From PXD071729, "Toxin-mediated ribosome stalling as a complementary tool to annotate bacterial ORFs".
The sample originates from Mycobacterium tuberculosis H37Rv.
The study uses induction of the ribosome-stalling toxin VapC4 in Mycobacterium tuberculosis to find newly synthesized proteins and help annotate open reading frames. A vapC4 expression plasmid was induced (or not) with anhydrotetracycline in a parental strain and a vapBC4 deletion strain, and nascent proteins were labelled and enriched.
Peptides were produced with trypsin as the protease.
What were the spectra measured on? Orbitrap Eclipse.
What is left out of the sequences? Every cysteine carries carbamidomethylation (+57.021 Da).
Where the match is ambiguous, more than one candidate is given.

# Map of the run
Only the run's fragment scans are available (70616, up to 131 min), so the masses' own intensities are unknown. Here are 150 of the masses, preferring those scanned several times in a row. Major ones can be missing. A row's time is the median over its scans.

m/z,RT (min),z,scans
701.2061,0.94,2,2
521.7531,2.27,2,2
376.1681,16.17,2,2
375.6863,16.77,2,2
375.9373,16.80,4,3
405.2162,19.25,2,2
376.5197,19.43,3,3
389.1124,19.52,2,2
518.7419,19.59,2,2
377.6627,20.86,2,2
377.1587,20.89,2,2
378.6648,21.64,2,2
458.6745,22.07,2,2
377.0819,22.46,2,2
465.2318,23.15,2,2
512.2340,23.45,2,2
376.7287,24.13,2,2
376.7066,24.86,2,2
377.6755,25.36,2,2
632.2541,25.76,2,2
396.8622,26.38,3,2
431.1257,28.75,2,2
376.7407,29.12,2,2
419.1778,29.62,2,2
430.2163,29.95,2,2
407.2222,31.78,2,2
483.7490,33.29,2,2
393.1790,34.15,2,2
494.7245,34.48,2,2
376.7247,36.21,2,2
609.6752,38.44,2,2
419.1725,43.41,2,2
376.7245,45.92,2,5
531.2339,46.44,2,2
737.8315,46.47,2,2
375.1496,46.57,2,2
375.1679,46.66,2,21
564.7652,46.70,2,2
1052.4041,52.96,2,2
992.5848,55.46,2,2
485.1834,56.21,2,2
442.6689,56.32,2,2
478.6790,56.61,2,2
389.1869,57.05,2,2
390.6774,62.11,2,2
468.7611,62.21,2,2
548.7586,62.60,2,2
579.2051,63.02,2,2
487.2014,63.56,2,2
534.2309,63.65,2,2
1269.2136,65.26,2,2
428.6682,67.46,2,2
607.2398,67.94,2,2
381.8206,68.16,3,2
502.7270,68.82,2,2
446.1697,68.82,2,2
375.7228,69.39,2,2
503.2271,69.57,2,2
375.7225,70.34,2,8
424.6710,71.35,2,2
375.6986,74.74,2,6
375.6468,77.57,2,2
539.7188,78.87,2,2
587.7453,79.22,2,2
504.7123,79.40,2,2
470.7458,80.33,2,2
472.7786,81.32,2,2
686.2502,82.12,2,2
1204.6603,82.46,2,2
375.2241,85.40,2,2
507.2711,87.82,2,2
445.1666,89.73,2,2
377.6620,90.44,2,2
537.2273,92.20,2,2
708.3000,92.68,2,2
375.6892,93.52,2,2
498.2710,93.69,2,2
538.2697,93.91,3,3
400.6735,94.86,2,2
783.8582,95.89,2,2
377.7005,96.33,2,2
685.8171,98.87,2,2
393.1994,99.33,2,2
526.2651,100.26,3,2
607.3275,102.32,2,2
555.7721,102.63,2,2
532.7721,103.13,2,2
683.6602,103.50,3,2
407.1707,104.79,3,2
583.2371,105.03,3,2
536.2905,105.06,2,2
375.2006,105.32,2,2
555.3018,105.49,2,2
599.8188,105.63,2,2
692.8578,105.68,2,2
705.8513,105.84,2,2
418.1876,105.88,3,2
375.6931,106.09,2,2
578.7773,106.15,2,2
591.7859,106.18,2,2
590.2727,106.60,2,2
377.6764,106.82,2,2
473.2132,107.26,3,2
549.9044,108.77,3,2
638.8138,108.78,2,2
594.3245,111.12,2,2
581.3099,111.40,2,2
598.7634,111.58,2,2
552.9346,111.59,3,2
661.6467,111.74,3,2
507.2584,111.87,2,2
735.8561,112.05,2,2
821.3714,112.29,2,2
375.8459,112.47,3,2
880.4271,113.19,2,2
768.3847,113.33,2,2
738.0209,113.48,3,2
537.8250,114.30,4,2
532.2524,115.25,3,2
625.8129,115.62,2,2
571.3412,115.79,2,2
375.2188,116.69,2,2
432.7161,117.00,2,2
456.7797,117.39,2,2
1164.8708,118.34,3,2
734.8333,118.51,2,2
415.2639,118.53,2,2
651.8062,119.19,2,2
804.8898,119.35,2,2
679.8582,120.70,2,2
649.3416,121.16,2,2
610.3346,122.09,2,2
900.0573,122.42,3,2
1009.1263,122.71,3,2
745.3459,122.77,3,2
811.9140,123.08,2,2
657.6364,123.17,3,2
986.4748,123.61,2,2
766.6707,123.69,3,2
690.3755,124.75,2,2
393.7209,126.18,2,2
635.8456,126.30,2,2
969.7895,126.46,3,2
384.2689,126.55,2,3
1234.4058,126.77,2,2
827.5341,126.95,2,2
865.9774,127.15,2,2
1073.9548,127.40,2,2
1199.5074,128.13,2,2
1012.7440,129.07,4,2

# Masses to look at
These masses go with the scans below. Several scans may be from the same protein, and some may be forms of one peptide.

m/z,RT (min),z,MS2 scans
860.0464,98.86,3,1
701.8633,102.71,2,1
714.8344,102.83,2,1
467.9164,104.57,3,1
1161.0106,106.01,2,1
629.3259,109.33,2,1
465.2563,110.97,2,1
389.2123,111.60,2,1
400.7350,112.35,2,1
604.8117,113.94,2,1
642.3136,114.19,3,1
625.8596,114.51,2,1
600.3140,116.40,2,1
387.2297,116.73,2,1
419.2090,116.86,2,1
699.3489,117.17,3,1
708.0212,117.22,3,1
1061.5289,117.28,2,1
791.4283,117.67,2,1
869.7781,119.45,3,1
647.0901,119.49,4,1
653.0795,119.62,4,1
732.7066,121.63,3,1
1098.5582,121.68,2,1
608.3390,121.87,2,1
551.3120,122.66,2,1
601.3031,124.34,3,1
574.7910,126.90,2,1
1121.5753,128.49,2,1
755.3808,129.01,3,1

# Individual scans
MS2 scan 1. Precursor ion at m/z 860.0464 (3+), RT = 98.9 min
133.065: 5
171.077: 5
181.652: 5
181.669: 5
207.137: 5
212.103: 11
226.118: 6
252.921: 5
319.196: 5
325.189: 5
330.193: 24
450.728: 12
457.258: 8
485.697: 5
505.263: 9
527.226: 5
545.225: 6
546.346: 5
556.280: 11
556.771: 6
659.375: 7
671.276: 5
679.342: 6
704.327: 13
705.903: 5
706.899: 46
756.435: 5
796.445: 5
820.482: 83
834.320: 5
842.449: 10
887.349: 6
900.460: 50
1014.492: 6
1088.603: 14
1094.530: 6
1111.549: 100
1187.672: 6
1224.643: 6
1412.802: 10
Call: ESDQDTAASTTSCLPNPVEESSPR (0.60)
Source protein: Probable membrane protein (Rv1508c, P71787), if the peptide is right
Annotated peaks:
- 325.189: int LPN
- 450.728: y8^2
- 556.280: y10^2
- 704.327: y6
- 887.349: b9-18
- 900.460: y8
- 1014.492: y9
- 1094.530: y10-17
- 1111.549: y10
- 1224.643: y11

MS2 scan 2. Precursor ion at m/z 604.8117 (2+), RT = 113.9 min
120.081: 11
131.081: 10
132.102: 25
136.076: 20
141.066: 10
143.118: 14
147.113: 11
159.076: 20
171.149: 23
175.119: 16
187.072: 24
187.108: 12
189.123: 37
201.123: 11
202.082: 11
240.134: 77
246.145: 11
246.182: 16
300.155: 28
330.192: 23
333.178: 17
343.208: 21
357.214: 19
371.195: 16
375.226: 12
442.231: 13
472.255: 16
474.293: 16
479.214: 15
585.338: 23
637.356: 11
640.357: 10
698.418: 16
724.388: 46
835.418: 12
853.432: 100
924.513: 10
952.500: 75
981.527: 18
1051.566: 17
Call: DALAAASYLSGGL (0.99)
Source protein: PE family immunomodulator PE15 (PE15, P9WIH1)
Annotated peaks:
- 132.102: y1
- 136.076: Y immonium
- 159.076: a2
- 187.072: b2
- 189.123: y2
- 202.082: int SGG
- 246.145: y3
- 300.155: b3
- 333.178: y4
- 371.195: b4
- 442.231: b5
Looks chimeric with: NNGPELLEPAR (2+), giving y1 175.119, y3 343.208, y4 472.255, y5 585.338, y6 698.418, y8 924.513

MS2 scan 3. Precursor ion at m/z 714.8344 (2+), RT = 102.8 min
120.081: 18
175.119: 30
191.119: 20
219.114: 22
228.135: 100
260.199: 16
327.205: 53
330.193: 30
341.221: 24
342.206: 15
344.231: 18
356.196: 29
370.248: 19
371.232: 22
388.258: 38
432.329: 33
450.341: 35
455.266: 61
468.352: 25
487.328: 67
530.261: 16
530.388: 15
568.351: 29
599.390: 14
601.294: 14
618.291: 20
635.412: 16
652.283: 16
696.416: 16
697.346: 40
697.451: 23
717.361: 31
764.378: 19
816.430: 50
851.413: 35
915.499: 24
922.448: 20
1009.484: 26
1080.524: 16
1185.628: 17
Call: unidentified

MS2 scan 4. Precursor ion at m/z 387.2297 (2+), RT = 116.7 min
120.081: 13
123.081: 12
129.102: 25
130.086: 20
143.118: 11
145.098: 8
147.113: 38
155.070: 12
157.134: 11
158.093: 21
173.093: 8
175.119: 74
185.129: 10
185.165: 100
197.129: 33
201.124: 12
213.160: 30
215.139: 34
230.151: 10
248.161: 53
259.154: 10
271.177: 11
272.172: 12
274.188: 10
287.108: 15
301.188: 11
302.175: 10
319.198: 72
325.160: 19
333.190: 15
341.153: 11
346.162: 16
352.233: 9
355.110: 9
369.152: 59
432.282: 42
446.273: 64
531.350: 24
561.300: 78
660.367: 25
Call: LVDLGTR (0.99)
Source protein: Probable shikimate 5-dehydrogenase AroE (5-dehydroshikimate reductase) (aroE, I6Y120)
Annotated peaks:
- 158.093: y1-17
- 175.119: y1
- 185.165: a2
- 213.160: b2
- 333.190: y3
- 446.273: y4
- 561.300: y5
- 660.367: y6

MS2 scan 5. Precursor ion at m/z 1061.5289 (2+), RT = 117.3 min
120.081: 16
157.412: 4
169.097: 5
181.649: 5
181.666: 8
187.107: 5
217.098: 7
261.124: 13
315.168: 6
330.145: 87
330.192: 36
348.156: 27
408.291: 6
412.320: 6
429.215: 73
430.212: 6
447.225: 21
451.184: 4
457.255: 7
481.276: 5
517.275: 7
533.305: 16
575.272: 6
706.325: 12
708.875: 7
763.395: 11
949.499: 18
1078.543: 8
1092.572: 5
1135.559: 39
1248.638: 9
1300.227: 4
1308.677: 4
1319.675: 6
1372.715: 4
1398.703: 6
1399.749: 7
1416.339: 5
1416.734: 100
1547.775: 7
Call: (ac)-AFSVQMPALGESVTEGTVTR (0.99)
Source protein: Dihydrolipoyllysine-residue acetyltransferase component of pyruvate dehydrogenase complex (dlaT, P9WIS7)
Annotated peaks:
- 120.081: F immonium
- 169.097: int PA
- 187.107: int SV
- 261.124: b2
- 315.168: int SVQ
- 330.145: b3-18
- 348.156: b3
- 429.215: b4-18
- 447.225: b4
- 533.305: y5
- 706.325: b6
- 708.875: y14^2
- 763.395: y7
- 949.499: y9
- 1078.543: y10
- 1135.559: y11
- 1248.638: y12
- 1319.675: y13
- 1416.734: y14
- 1547.775: y15

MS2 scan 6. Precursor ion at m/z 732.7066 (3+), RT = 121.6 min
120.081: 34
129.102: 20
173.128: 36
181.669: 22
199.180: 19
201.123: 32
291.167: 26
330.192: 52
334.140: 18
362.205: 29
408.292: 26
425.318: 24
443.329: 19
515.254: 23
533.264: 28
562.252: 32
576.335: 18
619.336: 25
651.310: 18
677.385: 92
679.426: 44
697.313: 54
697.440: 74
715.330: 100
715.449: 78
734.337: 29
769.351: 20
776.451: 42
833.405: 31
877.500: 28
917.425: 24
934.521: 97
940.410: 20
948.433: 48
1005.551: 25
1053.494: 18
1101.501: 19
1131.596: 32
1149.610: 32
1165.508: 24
Call: FGEEVTAVDVGSAGTVTTLASGK (0.99)
Source protein: Probable soluble pyridine nucleotide transhydrogenase (sthA, P9WHH5)
Annotated peaks:
- 120.081: F immonium
- 129.102: y1-18
- 173.128: int VT-28
- 201.123: int VT
- 291.167: y3
- 330.192: y7-18^2
- 334.140: b3
- 362.205: y4
- 562.252: b5
- 576.335: y6
- 677.385: y7
- 734.337: b7
- 776.451: y8
- 833.405: b8
- 877.500: y9
- 934.521: y10
- 948.433: b9
- 1005.551: y11
- 1131.596: y13-18
- 1149.610: y13

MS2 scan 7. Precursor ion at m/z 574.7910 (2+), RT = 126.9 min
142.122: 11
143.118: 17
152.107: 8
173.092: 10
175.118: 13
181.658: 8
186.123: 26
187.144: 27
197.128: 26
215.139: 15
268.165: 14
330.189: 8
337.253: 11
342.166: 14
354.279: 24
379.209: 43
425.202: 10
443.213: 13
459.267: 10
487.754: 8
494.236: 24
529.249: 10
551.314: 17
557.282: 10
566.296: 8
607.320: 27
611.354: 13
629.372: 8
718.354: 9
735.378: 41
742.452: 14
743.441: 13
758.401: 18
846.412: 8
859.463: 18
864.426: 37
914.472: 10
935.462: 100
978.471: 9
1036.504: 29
Call: GIGYM(ox)LRPPE (0.90)
Source protein: Transcriptional regulatory protein TrcR (trcR, L7N689)
Annotated peaks:
- 143.118: a2
- 342.166: y3
- 611.354: y5
- 758.401: y6
- 914.472: y8-64
- 978.471: y8
Looks chimeric with: LTAEQLDGFR (2+), giving y1 175.118, b2 215.139, y3 379.209, y4 494.236, y5 607.320, y6 735.378, y7 864.426, y8 935.462, y9 1036.504

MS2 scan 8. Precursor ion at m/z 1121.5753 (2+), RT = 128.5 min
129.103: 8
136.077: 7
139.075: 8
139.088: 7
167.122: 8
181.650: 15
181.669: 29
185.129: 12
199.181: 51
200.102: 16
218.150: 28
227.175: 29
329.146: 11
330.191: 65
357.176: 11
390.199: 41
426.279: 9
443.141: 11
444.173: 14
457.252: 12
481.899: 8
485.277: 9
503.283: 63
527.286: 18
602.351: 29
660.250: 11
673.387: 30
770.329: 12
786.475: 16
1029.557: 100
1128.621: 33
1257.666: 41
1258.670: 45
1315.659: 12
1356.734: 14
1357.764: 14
Call: IIAQEDDTVEVGGELAVIGDAK (0.99)
Source protein: Dihydrolipoyllysine-residue acetyltransferase component of pyruvate dehydrogenase complex (dlaT, P9WIS7)
Annotated peaks:
- 129.103: y1-18
- 185.129: int IA
- 199.181: a2
- 200.102: int AQ
- 218.150: y2
- 227.175: b2
- 329.146: int AQE
- 357.176: int GGEL
- 390.199: y4
- 444.173: int AQED
- 485.277: y5-18
- 503.283: y5
- 602.351: y6
- 673.387: y7
- 786.475: y8
- 1029.557: y11
- 1128.621: y12
- 1257.666: y13
- 1258.670: y13 isotope
- 1356.734: y14

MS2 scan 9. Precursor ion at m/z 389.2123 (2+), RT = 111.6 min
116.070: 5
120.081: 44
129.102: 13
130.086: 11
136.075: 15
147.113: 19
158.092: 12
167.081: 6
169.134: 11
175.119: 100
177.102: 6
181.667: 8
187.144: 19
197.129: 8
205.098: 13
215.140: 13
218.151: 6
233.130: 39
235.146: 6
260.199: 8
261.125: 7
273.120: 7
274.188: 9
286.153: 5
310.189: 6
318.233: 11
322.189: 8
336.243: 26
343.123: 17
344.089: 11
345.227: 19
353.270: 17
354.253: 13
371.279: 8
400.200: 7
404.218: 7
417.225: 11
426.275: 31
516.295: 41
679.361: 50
Call: M(ox)LLDAAK (0.90)
Source protein: Possible lipid carrier protein or keto acyl-CoA thiolase (Rv0914c, I6XWJ8)
Annotated peaks:
- 129.102: y1-18
- 130.086: y1-17
- 147.113: y1
- 197.129: b2-64
- 218.151: y2
- 233.130: a2
- 261.125: b2
- 404.218: y4

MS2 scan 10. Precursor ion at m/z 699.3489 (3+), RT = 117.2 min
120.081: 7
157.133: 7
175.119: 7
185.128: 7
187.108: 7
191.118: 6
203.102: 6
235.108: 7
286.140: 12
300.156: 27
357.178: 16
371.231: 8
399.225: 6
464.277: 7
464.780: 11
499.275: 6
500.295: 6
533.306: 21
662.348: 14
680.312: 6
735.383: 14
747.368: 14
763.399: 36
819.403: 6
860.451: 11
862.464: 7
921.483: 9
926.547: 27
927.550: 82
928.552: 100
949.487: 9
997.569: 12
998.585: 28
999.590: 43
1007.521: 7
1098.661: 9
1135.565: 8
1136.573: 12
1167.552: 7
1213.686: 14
Relative to scan 5, the neutral mass is about 26.02 Da lighter. Recurring here: that scan's y5, y7, y9 and y11. Shifted by that mass: that scan's b6 to 680.312.
Call: AFSVQM(ox)PALGESVTEGTVTR (0.90)
Source protein: Dihydrolipoyllysine-residue acetyltransferase component of pyruvate dehydrogenase complex (dlaT, P9WIS7)
Annotated peaks:
- 120.081: F immonium
- 175.119: y1
- 191.118: a2
- 533.306: y5
- 662.348: y6
- 680.312: b6
- 763.399: y7
- 862.464: y8
- 949.487: y9
- 1135.565: y11
Looks chimeric with: TECFLSDQEIR (2+), giving y6 747.368, y7 860.451, y8 1007.521, y9 1167.552

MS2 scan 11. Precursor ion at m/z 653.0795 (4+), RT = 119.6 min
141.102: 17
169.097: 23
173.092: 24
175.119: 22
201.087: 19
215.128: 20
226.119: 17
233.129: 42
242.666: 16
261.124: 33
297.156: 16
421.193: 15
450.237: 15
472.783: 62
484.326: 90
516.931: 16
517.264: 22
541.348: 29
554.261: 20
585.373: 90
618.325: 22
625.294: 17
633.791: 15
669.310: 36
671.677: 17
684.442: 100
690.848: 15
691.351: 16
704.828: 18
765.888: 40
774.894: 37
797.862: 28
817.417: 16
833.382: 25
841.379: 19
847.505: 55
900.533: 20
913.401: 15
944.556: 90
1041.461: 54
Call: AEPAPSPPAAQPAGAAEGAPYVTPLVR + an aluminium ion in place of three protons (+23.958 Da) (site open) (0.40)
Source protein: Dihydrolipoyllysine-residue acetyltransferase component of pyruvate dehydrogenase complex (dlaT, P9WIS7), if the peptide is right
Annotated peaks:
- 141.102: int PA-28
- 169.097: int PA
- 173.092: int AE-28
- 175.119: y1
- 201.087: int AE
- 226.119: int QP
- 233.129: int PY-28
- 242.666: y4^2
- 261.124: int PY
- 297.156: int AQP
- 450.237: int PAPSP
- 472.783: y8^2
- 484.326: y4
- 585.373: y5
- 684.442: y6
- 847.505: y7
- 913.401: b10
- 944.556: y8
- 1041.461: b11

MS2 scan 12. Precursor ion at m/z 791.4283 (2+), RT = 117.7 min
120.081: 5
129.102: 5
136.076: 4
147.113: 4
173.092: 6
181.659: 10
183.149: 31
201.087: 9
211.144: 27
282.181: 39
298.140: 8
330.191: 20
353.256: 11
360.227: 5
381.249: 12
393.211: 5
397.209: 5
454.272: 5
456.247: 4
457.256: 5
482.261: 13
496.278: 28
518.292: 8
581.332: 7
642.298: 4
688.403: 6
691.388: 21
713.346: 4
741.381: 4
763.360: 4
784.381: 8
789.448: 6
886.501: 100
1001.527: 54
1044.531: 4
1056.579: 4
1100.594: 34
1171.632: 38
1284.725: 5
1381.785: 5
Call: AEPLAVDPTGLSAAAAK (0.99)
Source protein: ESX-1 secretion-associated protein EspJ (espJ, P9WJC3)
Annotated peaks:
- 129.102: y1-18
- 147.113: y1
- 173.092: a2
- 183.149: int PL-28
- 201.087: b2
- 211.144: int PL
- 282.181: int PLA
- 298.140: b3
- 360.227: y4
- 381.249: int PLAV
- 393.211: b4-18
- 456.247: int PTGLS
- 482.261: b5
- 496.278: int PLAVD
- 518.292: y6
- 581.332: b6
- 688.403: y8
- 691.388: y15^2
- 789.448: y9
- 886.501: y10
- 1001.527: y11
- 1100.594: y12
- 1171.632: y13
- 1284.725: y14

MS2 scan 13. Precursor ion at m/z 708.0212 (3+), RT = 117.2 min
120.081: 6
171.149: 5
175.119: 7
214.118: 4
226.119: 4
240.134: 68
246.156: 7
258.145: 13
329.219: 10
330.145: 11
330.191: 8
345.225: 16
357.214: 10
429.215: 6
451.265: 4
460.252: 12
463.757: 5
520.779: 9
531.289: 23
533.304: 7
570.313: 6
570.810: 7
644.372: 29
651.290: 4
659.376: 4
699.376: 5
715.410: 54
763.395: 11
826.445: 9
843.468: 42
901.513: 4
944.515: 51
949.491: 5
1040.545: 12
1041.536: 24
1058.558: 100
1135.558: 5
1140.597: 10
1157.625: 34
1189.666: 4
The same neutral mass as scan 5, at another charge and at about the same time. Shared peaks include that scan's y5, y7, y9 and y11.
Call: (ac)-AFSVQMPALGESVTEGTVTR (0.90)
Source protein: Dihydrolipoyllysine-residue acetyltransferase component of pyruvate dehydrogenase complex (dlaT, P9WIS7)
Annotated peaks:
- 120.081: F immonium
- 175.119: y1
- 330.145: b3-18
- 429.215: b4-18
- 533.304: y5
- 763.395: y7
- 949.491: y9
- 1135.558: y11
Looks chimeric with: ASVVNTQALADVAR (2+), giving y2 246.156, b3 258.145, y3 345.225, b4 357.214, y4 460.252, y5 531.289, y6 644.372, y7 715.410, y8 843.468, y9 944.515, y10 1058.558, y11 1157.625

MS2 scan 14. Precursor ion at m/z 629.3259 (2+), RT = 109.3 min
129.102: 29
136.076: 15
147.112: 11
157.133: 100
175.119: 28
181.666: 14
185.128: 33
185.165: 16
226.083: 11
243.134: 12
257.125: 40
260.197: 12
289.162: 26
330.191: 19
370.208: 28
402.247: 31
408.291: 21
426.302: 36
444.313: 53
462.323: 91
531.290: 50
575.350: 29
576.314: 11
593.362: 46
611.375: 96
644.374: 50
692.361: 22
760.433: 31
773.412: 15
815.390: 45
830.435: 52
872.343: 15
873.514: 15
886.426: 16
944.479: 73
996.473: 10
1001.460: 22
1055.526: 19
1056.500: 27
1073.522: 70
Call: AIENGEIEIGGR (0.99)
Source protein: Possible lipid carrier protein or keto acyl-CoA thiolase (Rv0914c, I6XWJ8)
Annotated peaks:
- 157.133: a2
- 175.119: y1
- 185.128: b2
- 243.134: int IE
- 289.162: y3
- 402.247: y4
- 531.290: y5
- 644.374: y6
- 773.412: y7
- 830.435: y8
- 944.479: y9
- 1056.500: y10-17
- 1073.522: y10

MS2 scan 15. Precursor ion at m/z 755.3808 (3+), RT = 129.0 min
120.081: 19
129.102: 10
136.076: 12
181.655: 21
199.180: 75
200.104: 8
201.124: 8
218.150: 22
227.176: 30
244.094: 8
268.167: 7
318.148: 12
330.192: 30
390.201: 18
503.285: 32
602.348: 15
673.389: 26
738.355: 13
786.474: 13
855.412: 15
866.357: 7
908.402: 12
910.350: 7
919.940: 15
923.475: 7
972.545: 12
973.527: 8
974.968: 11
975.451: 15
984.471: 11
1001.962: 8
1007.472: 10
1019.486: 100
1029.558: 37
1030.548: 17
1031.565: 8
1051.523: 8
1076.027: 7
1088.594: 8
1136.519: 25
Compared with scan 8, the neutral mass is about 21.98 Da heavier. Shared peaks include scan 8's b2, y2, y4, y5, y6, y7, y8 and y11.
Call: IIAQEDDTVEVGGELAVIGDAK and a sodium ion in place of a proton (+21.982 Da), position not fixed by the fragments (0.90)
Source protein: Dihydrolipoyllysine-residue acetyltransferase component of pyruvate dehydrogenase complex (dlaT, P9WIS7)
Annotated peaks:
- 129.102: y1-18
- 199.180: a2
- 200.104: int AQ
- 201.124: y2-17
- 218.150: y2
- 227.176: b2
- 244.094: int GGE
- 390.201: y4
- 503.285: y5
- 602.348: y6
- 673.389: y7
- 786.474: y8
- 855.412: y17^2
- 908.402: b8
- 919.940: y18^2
- 972.545: y10
- 974.968: y19-18^2
- 975.451: y19-17^2
- 1007.472: b9
- 1019.486: y20^2
- 1029.558: y11
- 1076.027: y21^2
- 1136.519: b10

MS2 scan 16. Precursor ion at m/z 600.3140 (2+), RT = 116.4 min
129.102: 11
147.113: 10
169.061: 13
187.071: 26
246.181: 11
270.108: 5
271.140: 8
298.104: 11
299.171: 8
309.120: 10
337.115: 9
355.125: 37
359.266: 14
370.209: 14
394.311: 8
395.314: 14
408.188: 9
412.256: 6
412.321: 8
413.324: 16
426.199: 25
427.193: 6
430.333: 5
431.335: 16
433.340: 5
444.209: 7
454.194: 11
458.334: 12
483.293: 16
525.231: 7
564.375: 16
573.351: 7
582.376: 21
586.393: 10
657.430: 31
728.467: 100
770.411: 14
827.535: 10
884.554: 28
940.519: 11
Call: MQGIAAAVDAPR (0.60)
Source protein: Arginine deiminase (arcA, P9WQ05), if the peptide is right
Annotated peaks:
- 770.411: y8
- 940.519: y10
Looks chimeric with: EGEGVAAQVLVK (2+), giving y1 147.113, b2 187.071, y2 246.181, y3 359.266, y4 458.334, y5 586.393, y6 657.430, y7 728.467, y8 827.535, y9 884.554

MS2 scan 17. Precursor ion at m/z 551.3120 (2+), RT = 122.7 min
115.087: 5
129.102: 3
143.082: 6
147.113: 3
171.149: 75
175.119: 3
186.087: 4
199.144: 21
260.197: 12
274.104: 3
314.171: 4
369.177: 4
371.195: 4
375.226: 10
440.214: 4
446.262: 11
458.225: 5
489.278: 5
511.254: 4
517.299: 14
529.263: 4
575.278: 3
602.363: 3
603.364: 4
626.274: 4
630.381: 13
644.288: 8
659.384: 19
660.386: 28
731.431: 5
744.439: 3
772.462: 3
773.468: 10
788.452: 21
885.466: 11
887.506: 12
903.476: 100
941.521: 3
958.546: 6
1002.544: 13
Call: VVDGTLAADLK (0.99)
Source protein: Conserved protein (Rv1628c, O06145)
Annotated peaks:
- 129.102: y1-18
- 147.113: y1
- 171.149: a2
- 199.144: b2
- 260.197: y2
- 274.104: int DGT
- 314.171: b3
- 371.195: b4
- 375.226: y3
- 446.262: y4
- 517.299: y5
- 630.381: y6
- 731.431: y7
- 788.452: y8
- 885.466: y9-18
- 903.476: y9
- 1002.544: y10
Looks chimeric with: AAANLGINLSR (2+), giving b2 143.082, y1 175.119, y4 489.278, y5 602.363, y6 659.384, y7 772.462

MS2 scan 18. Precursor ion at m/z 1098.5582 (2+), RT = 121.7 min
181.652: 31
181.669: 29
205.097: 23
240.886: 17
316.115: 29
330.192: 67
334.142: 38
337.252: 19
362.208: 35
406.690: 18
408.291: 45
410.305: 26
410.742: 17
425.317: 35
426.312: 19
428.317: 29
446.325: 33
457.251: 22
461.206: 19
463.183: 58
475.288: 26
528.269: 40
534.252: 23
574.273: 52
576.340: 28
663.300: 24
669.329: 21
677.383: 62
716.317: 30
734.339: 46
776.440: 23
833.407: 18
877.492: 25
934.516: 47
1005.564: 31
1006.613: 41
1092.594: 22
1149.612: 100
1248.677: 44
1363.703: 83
Same neutral mass as scan 6, at another charge and at about the same time. Recurring here: scan 6's y4, y6, y7, y8, y9, y10, y11 and y13.
Call: FGEEVTAVDVGSAGTVTTLASGK (0.99)
Source protein: Probable soluble pyridine nucleotide transhydrogenase (sthA, P9WHH5)
Annotated peaks:
- 205.097: b2
- 316.115: int GEE
- 334.142: b3
- 362.208: y4
- 463.183: b4
- 475.288: y5
- 576.340: y6
- 663.300: b6
- 677.383: y7
- 716.317: b7-18
- 734.339: b7
- 776.440: y8
- 833.407: b8
- 877.492: y9
- 934.516: y10
- 1005.564: y11
- 1092.594: y12
- 1149.612: y13
- 1248.677: y14
- 1363.703: y15

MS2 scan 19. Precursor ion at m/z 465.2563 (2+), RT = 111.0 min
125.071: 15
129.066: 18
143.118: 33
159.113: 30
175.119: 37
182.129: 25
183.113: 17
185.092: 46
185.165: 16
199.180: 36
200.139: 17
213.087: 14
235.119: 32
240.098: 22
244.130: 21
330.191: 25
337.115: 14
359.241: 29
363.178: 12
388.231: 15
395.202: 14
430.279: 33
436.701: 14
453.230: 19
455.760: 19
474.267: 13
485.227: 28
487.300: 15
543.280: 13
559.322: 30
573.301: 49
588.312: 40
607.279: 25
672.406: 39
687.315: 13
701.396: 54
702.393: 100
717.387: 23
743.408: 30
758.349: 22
Call: EQLEAALR (0.99)
Source protein: Uncharacterized protein Rv2226 (Rv2226, P9WLH9) (or a close relative)
Annotated peaks:
- 175.119: y1
- 240.098: b2-18
- 359.241: y3
- 430.279: y4
- 559.322: y5
- 672.406: y6

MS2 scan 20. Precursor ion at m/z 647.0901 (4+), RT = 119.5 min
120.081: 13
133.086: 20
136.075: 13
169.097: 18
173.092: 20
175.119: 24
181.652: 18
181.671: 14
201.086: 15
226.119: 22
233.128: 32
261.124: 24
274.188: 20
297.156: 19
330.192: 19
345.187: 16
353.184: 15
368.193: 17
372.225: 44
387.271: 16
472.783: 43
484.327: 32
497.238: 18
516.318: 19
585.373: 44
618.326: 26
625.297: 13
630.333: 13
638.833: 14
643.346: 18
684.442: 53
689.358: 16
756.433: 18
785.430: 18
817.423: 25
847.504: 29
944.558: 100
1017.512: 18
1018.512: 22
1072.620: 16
Call: AEPAPSPPAAQPAGAAEGAPYVTPLVR (0.90)
Source protein: Dihydrolipoyllysine-residue acetyltransferase component of pyruvate dehydrogenase complex (dlaT, P9WIS7)
Annotated peaks:
- 136.075: Y immonium
- 169.097: int PA
- 173.092: a2
- 175.119: y1
- 201.086: b2
- 226.119: int QP
- 233.128: int PY-28
- 261.124: int PY
- 274.188: y2
- 297.156: int AQP
- 353.184: int PAPS
- 368.193: int PAAQ
- 387.271: y3
- 472.783: y8^2
- 484.327: y4
- 497.238: int PAGAAE
- 585.373: y5
- 684.442: y6
- 847.504: y7
- 944.558: y8
- 1017.512: b11
- 1018.512: b11 isotope
- 1072.620: y10

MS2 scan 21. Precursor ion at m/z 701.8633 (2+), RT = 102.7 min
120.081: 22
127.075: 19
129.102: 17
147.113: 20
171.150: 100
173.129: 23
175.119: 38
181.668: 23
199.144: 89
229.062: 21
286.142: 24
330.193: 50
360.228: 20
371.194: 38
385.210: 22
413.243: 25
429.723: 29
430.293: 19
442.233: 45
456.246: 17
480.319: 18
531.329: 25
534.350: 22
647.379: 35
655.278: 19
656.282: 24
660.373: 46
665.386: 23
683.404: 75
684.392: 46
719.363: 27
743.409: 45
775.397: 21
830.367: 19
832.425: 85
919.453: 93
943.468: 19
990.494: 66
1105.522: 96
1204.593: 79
Call: VVVDASGN(deam)ESIGVR (0.99)
Source protein: Dihydrolipoyllysine-residue acetyltransferase component of pyruvate dehydrogenase complex (dlaT, P9WIS7)
Annotated peaks:
- 171.150: a2
- 175.119: y1
- 199.144: b2
- 286.142: int VDA
- 385.210: int VVDA
- 413.243: b4
- 531.329: y5
- 660.373: y6
- 775.397: y7
- 832.425: y8
- 919.453: y9
- 990.494: y10
- 1105.522: y11
- 1204.593: y12

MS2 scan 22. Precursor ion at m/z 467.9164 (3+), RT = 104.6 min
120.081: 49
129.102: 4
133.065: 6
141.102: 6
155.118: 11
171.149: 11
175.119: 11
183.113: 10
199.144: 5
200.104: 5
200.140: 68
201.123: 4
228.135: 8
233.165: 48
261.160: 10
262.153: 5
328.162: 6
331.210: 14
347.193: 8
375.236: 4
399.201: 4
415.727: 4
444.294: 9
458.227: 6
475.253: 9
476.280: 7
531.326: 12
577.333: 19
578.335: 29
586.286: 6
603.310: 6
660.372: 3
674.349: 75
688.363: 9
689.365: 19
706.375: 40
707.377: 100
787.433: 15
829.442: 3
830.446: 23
Compared with scan 21, this peptide measures about 0.98 Da lighter. The peaks in common include that scan's b2, y1, y5 and y6.
Call: VVVDASGNESIGVR (0.90)
Source protein: Dihydrolipoyllysine-residue acetyltransferase component of pyruvate dehydrogenase complex (dlaT, P9WIS7)
Annotated peaks:
- 171.149: a2
- 175.119: y1
- 199.144: b2
- 331.210: y3
- 444.294: y4
- 531.326: y5
- 660.372: y6
Looks chimeric with: NIETTISR (2+), giving b2 228.135, y2 262.153, y3 375.236, b4 458.227, y5 577.333, y6 706.375

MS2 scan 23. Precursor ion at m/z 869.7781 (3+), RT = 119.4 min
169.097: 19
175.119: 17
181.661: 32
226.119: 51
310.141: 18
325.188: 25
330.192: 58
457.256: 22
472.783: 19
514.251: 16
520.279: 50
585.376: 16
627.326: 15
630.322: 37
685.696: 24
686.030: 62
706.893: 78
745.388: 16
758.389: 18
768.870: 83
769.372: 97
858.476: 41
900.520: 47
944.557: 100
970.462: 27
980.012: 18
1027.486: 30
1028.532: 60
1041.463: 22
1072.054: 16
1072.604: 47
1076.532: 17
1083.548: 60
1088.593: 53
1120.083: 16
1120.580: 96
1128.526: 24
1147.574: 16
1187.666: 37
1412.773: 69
Call: AEPAPSPPAAQPAGAAEGAPYVTPLVR plus a sodium ion in place of a proton (+21.982 Da), site not determined (0.40)
Source protein: Dihydrolipoyllysine-residue acetyltransferase component of pyruvate dehydrogenase complex (dlaT, P9WIS7), if the peptide is right
Annotated peaks:
- 175.119: y1
- 472.783: y8^2
- 585.376: y5
- 944.557: y8
- 1072.604: y10
- 1120.083: y23^2

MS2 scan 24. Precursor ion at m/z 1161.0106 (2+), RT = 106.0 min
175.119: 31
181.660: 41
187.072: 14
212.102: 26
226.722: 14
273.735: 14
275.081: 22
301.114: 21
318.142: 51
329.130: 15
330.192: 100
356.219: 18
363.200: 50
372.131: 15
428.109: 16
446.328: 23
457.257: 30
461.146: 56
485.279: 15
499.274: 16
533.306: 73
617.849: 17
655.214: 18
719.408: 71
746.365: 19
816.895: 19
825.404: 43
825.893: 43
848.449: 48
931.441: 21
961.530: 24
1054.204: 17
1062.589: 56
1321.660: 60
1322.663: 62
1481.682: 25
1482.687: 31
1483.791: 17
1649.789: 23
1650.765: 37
Call: ADNCPNPACGSDTLESVGLSTR (0.99)
Source protein: Conserved protein (Rv1628c, O06145)
Annotated peaks:
- 175.119: y1
- 187.072: b2
- 212.102: int PN
- 275.081: int NC
- 301.114: b3
- 329.130: int PAC
- 363.200: y3
- 461.146: b4
- 533.306: y5
- 655.214: b6-17
- 719.408: y7
- 825.404: y16^2
- 848.449: y8
- 961.530: y9
- 1062.589: y10
- 1321.660: y13
- 1322.663: y13 isotope
- 1481.682: y14
- 1482.687: y14 isotope
- 1649.789: y16

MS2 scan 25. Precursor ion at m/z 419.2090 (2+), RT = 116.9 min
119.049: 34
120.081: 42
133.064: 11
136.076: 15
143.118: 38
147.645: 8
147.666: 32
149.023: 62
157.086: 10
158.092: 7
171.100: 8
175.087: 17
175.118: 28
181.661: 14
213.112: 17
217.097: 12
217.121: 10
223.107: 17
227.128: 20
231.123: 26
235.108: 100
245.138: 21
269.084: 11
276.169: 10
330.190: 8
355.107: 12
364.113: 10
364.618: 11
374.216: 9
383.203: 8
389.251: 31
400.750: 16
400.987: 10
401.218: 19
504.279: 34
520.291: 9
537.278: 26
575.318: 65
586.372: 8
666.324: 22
Call: DFADLTR (0.99)
Source protein: Possible lipid carrier protein or keto acyl-CoA thiolase (Rv0914c, I6XWJ8)
Annotated peaks:
- 120.081: F immonium
- 158.092: y1-17
- 175.118: y1
- 235.108: a2
- 276.169: y2
- 389.251: y3
- 504.279: y4
- 575.318: y5

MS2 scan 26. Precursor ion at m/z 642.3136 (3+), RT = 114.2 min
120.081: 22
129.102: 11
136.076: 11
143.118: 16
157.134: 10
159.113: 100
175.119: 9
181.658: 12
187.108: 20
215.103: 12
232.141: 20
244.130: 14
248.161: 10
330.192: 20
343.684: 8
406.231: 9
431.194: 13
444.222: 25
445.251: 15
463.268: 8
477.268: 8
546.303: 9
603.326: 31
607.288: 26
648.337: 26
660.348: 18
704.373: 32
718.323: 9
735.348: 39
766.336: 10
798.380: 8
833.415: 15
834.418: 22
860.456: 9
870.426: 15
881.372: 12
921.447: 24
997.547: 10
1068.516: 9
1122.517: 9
Call: LASENNIDLAGVTGTGVGGR plus an aluminium ion in place of three protons (+23.958 Da), site not determined (0.40)
Source protein: Dihydrolipoyllysine-residue acetyltransferase component of pyruvate dehydrogenase complex (dlaT, P9WIS7), if the peptide is right
Annotated peaks:
- 157.134: a2
- 175.119: y1
- 232.141: y2
- 343.684: y8-18^2
- 445.251: y5
- 546.303: y6
- 603.326: y7
- 704.373: y8
- 860.456: y10
- 881.372: b8
- 1122.517: b11

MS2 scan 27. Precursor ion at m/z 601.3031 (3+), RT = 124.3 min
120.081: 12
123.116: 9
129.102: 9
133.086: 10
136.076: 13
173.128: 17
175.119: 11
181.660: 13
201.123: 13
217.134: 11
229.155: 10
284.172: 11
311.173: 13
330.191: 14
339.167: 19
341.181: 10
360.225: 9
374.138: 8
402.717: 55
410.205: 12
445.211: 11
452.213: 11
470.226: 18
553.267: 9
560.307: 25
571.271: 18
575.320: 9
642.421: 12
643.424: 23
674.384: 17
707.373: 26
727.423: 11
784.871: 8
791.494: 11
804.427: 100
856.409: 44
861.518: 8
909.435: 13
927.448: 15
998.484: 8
Call: TPDGVTIGDAAPFAEAAAK (0.90)
Source protein: Arginine deiminase (arcA, P9WQ05)
Annotated peaks:
- 120.081: F immonium
- 129.102: y1-18
- 201.123: y2-17
- 360.225: y4
- 402.717: y8^2
- 445.211: int PFAE
- 452.213: b5-18
- 470.226: b5
- 553.267: b6-18
- 560.307: y6
- 571.271: b6
- 707.373: y7
- 804.427: y8
- 856.409: b9
- 909.435: b10-18
- 927.448: b10
- 998.484: b11

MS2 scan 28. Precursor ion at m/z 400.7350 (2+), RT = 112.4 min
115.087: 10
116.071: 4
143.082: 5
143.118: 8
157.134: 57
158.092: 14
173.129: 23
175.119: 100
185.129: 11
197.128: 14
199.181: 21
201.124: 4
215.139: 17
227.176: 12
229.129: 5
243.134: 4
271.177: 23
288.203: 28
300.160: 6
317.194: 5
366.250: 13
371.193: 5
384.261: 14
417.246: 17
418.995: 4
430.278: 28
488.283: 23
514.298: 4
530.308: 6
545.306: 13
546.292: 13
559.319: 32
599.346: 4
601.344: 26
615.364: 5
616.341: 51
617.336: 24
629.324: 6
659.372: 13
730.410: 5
Call: AIADIAAR (0.99)
Source protein: Dihydrolipoyllysine-residue acetyltransferase component of pyruvate dehydrogenase complex (dlaT, P9WIS7)
Annotated peaks:
- 115.087: int AA-28
- 143.082: int AA
- 157.134: a2
- 158.092: y1-17
- 175.119: y1
- 185.129: b2
- 229.129: y2-17
- 300.160: y6-17^2
- 317.194: y3
- 371.193: b4
- 430.278: y4
- 545.306: y5
- 616.341: y6

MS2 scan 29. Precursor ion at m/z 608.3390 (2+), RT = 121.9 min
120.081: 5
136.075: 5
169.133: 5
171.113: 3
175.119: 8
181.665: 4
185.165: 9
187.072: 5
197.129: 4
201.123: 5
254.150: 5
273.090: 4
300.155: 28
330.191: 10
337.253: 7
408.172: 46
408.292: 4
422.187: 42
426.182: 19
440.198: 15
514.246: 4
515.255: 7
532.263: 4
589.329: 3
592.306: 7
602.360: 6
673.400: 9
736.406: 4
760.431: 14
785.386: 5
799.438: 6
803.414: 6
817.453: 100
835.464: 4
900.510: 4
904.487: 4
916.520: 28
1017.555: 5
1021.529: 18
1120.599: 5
Call: ADLVGSANTLVR (0.99)
Source protein: Probable shikimate 5-dehydrogenase AroE (5-dehydroshikimate reductase) (aroE, I6Y120)
Annotated peaks:
- 175.119: y1
- 187.072: b2
- 300.155: b3
- 602.360: y5
- 673.400: y6
- 760.431: y7
- 799.438: y8-18
- 817.453: y8
- 916.520: y9

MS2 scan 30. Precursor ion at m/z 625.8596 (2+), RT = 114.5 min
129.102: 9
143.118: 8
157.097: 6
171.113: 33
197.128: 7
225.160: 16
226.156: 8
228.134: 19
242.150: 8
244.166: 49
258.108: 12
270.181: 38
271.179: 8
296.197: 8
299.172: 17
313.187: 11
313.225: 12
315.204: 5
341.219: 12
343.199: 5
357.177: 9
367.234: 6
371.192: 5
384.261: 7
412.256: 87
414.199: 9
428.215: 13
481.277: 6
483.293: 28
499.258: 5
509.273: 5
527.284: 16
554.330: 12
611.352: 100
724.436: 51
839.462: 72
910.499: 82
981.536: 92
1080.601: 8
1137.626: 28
Call: IGVAADIGAAPAPK (0.99)
Source protein: Dihydrolipoyllysine-residue acetyltransferase component of pyruvate dehydrogenase complex (dlaT, P9WIS7)
Annotated peaks:
- 129.102: y1-18
- 143.118: a2
- 157.097: int GV
- 171.113: b2
- 226.156: y2-18
- 228.134: int GVA
- 242.150: int VAA
- 244.166: y2
- 258.108: int AAD
- 270.181: b3
- 299.172: int GVAA
- 313.187: int IGAA
- 313.225: a4
- 315.204: y3
- 341.219: b4
- 357.177: int VAAD
- 371.192: int AADI
- 384.261: a5
- 412.256: b5
- 483.293: y5
- 509.273: b6-18
- 527.284: b6
- 554.330: y6
- 611.352: y7
- 724.436: y8
- 839.462: b10
- 910.499: y10
- 981.536: y11
- 1080.601: y12
- 1137.626: y13

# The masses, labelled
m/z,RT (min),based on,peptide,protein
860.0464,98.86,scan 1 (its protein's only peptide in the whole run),ESDQDTAASTTSCLPNPVEESSPR (uncertain),"Probable membrane protein (P71787), if the peptide is right (rests on one peptide)"
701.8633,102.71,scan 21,VVVDASGN(deam)ESIGVR,dlaT
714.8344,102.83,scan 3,unassigned,-
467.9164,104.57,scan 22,VVVDASGNESIGVR,dlaT
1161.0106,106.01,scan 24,ADNCPNPACGSDTLESVGLSTR,Conserved protein (O06145)
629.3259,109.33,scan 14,AIENGEIEIGGR,Possible lipid carrier protein or keto acyl-CoA thiolase (I6XWJ8)
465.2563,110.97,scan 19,EQLEAALR,Rv2226 (or a close relative)
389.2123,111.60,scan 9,M(ox)LLDAAK,Possible lipid carrier protein or keto acyl-CoA thiolase (I6XWJ8)
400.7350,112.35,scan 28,AIADIAAR,dlaT
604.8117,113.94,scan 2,DALAAASYLSGGL,PE15
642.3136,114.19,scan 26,LASENNIDLAGVTGTGVGGR with an aluminium ion in place of three protons (+23.958 Da); the site is not settled (only a guess),"dlaT, if the peptide is right"
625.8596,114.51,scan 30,IGVAADIGAAPAPK,dlaT
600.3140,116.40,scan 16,MQGIAAAVDAPR (uncertain),"arcA, if the peptide is right"
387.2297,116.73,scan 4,LVDLGTR,aroE
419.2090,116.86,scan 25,DFADLTR,Possible lipid carrier protein or keto acyl-CoA thiolase (I6XWJ8)
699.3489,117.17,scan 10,AFSVQM(ox)PALGESVTEGTVTR,dlaT
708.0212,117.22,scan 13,(ac)-AFSVQMPALGESVTEGTVTR,dlaT
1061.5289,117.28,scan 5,(ac)-AFSVQMPALGESVTEGTVTR,dlaT
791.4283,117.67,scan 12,AEPLAVDPTGLSAAAAK,espJ
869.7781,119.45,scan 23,AEPAPSPPAAQPAGAAEGAPYVTPLVR with a sodium ion in place of a proton (+21.982 Da); the site is not settled (only a guess),"dlaT, if the peptide is right"
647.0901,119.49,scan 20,AEPAPSPPAAQPAGAAEGAPYVTPLVR,dlaT
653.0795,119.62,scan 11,"AEPAPSPPAAQPAGAAEGAPYVTPLVR plus an aluminium ion in place of three protons (+23.958 Da), site not determined (only a guess)","dlaT, if the peptide is right"
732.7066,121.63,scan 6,FGEEVTAVDVGSAGTVTTLASGK,sthA
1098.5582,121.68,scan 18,FGEEVTAVDVGSAGTVTTLASGK,sthA
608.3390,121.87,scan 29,ADLVGSANTLVR,aroE
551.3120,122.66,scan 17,VVDGTLAADLK,Conserved protein (O06145)
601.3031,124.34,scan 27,TPDGVTIGDAAPFAEAAAK,arcA
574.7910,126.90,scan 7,GIGYM(ox)LRPPE,trcR
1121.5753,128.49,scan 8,IIAQEDDTVEVGGELAVIGDAK,dlaT
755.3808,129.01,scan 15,IIAQEDDTVEVGGELAVIGDAK with a sodium ion in place of a proton (+21.982 Da); the site is not settled,dlaT

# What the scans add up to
- Scans 4 and 29: 2 peptides of Probable shikimate 5-dehydrogenase AroE (5-dehydroshikimate reductase) (aroE, I6Y120). These scans cover residues 83-94 and 157-163 of its 269 residues.
- Scans 5, 8, 10, 13, 15, 20, 21, 22, 28 and 30: 6 peptides of Dihydrolipoyllysine-residue acetyltransferase component of pyruvate dehydrogenase complex (dlaT, P9WIS7). These scans cover residues 2-21, 59-80, 195-208, 223-249, 440-447 and 499-512 of its 553 residues. Scans 11, 23 and 26 may belong here too.
- Scans 9, 14 and 25: 3 peptides of Possible lipid carrier protein or keto acyl-CoA thiolase (Rv0914c, I6XWJ8). These scans cover residues 25-31, 332-343 and 366-372 of its 412 residues.
- Scans 17 and 24: 2 peptides of Conserved protein (Rv1628c, O06145). These scans cover residues 42-63 and 107-117 of its 163 residues.